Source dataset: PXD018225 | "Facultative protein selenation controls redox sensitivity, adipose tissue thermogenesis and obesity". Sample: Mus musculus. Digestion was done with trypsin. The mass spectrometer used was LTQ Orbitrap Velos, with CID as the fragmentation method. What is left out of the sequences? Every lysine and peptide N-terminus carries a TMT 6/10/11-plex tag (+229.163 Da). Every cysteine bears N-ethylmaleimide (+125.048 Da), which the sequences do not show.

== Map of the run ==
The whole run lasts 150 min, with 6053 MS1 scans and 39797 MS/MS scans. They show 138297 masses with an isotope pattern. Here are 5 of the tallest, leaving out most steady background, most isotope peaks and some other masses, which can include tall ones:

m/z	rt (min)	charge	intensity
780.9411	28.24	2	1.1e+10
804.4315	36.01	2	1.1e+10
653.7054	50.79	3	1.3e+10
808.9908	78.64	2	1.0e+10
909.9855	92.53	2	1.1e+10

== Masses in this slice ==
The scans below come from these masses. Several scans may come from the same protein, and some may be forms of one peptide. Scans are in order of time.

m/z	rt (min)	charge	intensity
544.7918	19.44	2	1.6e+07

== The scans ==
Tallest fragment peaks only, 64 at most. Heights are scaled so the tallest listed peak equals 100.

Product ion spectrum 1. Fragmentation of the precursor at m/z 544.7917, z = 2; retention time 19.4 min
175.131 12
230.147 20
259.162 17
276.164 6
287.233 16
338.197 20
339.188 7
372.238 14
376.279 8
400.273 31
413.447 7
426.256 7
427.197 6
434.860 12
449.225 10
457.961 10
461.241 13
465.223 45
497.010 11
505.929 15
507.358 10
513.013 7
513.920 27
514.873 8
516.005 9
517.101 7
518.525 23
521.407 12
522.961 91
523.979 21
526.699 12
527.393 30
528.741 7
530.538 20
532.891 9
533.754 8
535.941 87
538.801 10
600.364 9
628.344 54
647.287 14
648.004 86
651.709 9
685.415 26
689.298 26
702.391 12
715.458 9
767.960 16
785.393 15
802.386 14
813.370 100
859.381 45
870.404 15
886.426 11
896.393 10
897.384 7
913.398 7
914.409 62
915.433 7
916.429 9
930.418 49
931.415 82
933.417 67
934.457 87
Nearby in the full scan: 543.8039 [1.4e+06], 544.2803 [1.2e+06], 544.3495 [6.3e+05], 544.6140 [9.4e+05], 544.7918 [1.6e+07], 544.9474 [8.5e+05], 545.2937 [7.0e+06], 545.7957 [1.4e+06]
Peptide: GICGQTR (90%)
Source protein: Ester hydrolase C11orf54 homolog (Q91V76)
Interpreted peaks: 276.164 y2, 400.273 b2, 461.241 y4, 689.298 y5, 802.386 y6

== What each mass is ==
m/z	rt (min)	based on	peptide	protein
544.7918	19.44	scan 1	GICGQTR	Ester hydrolase C11orf54 homolog (Q91V76)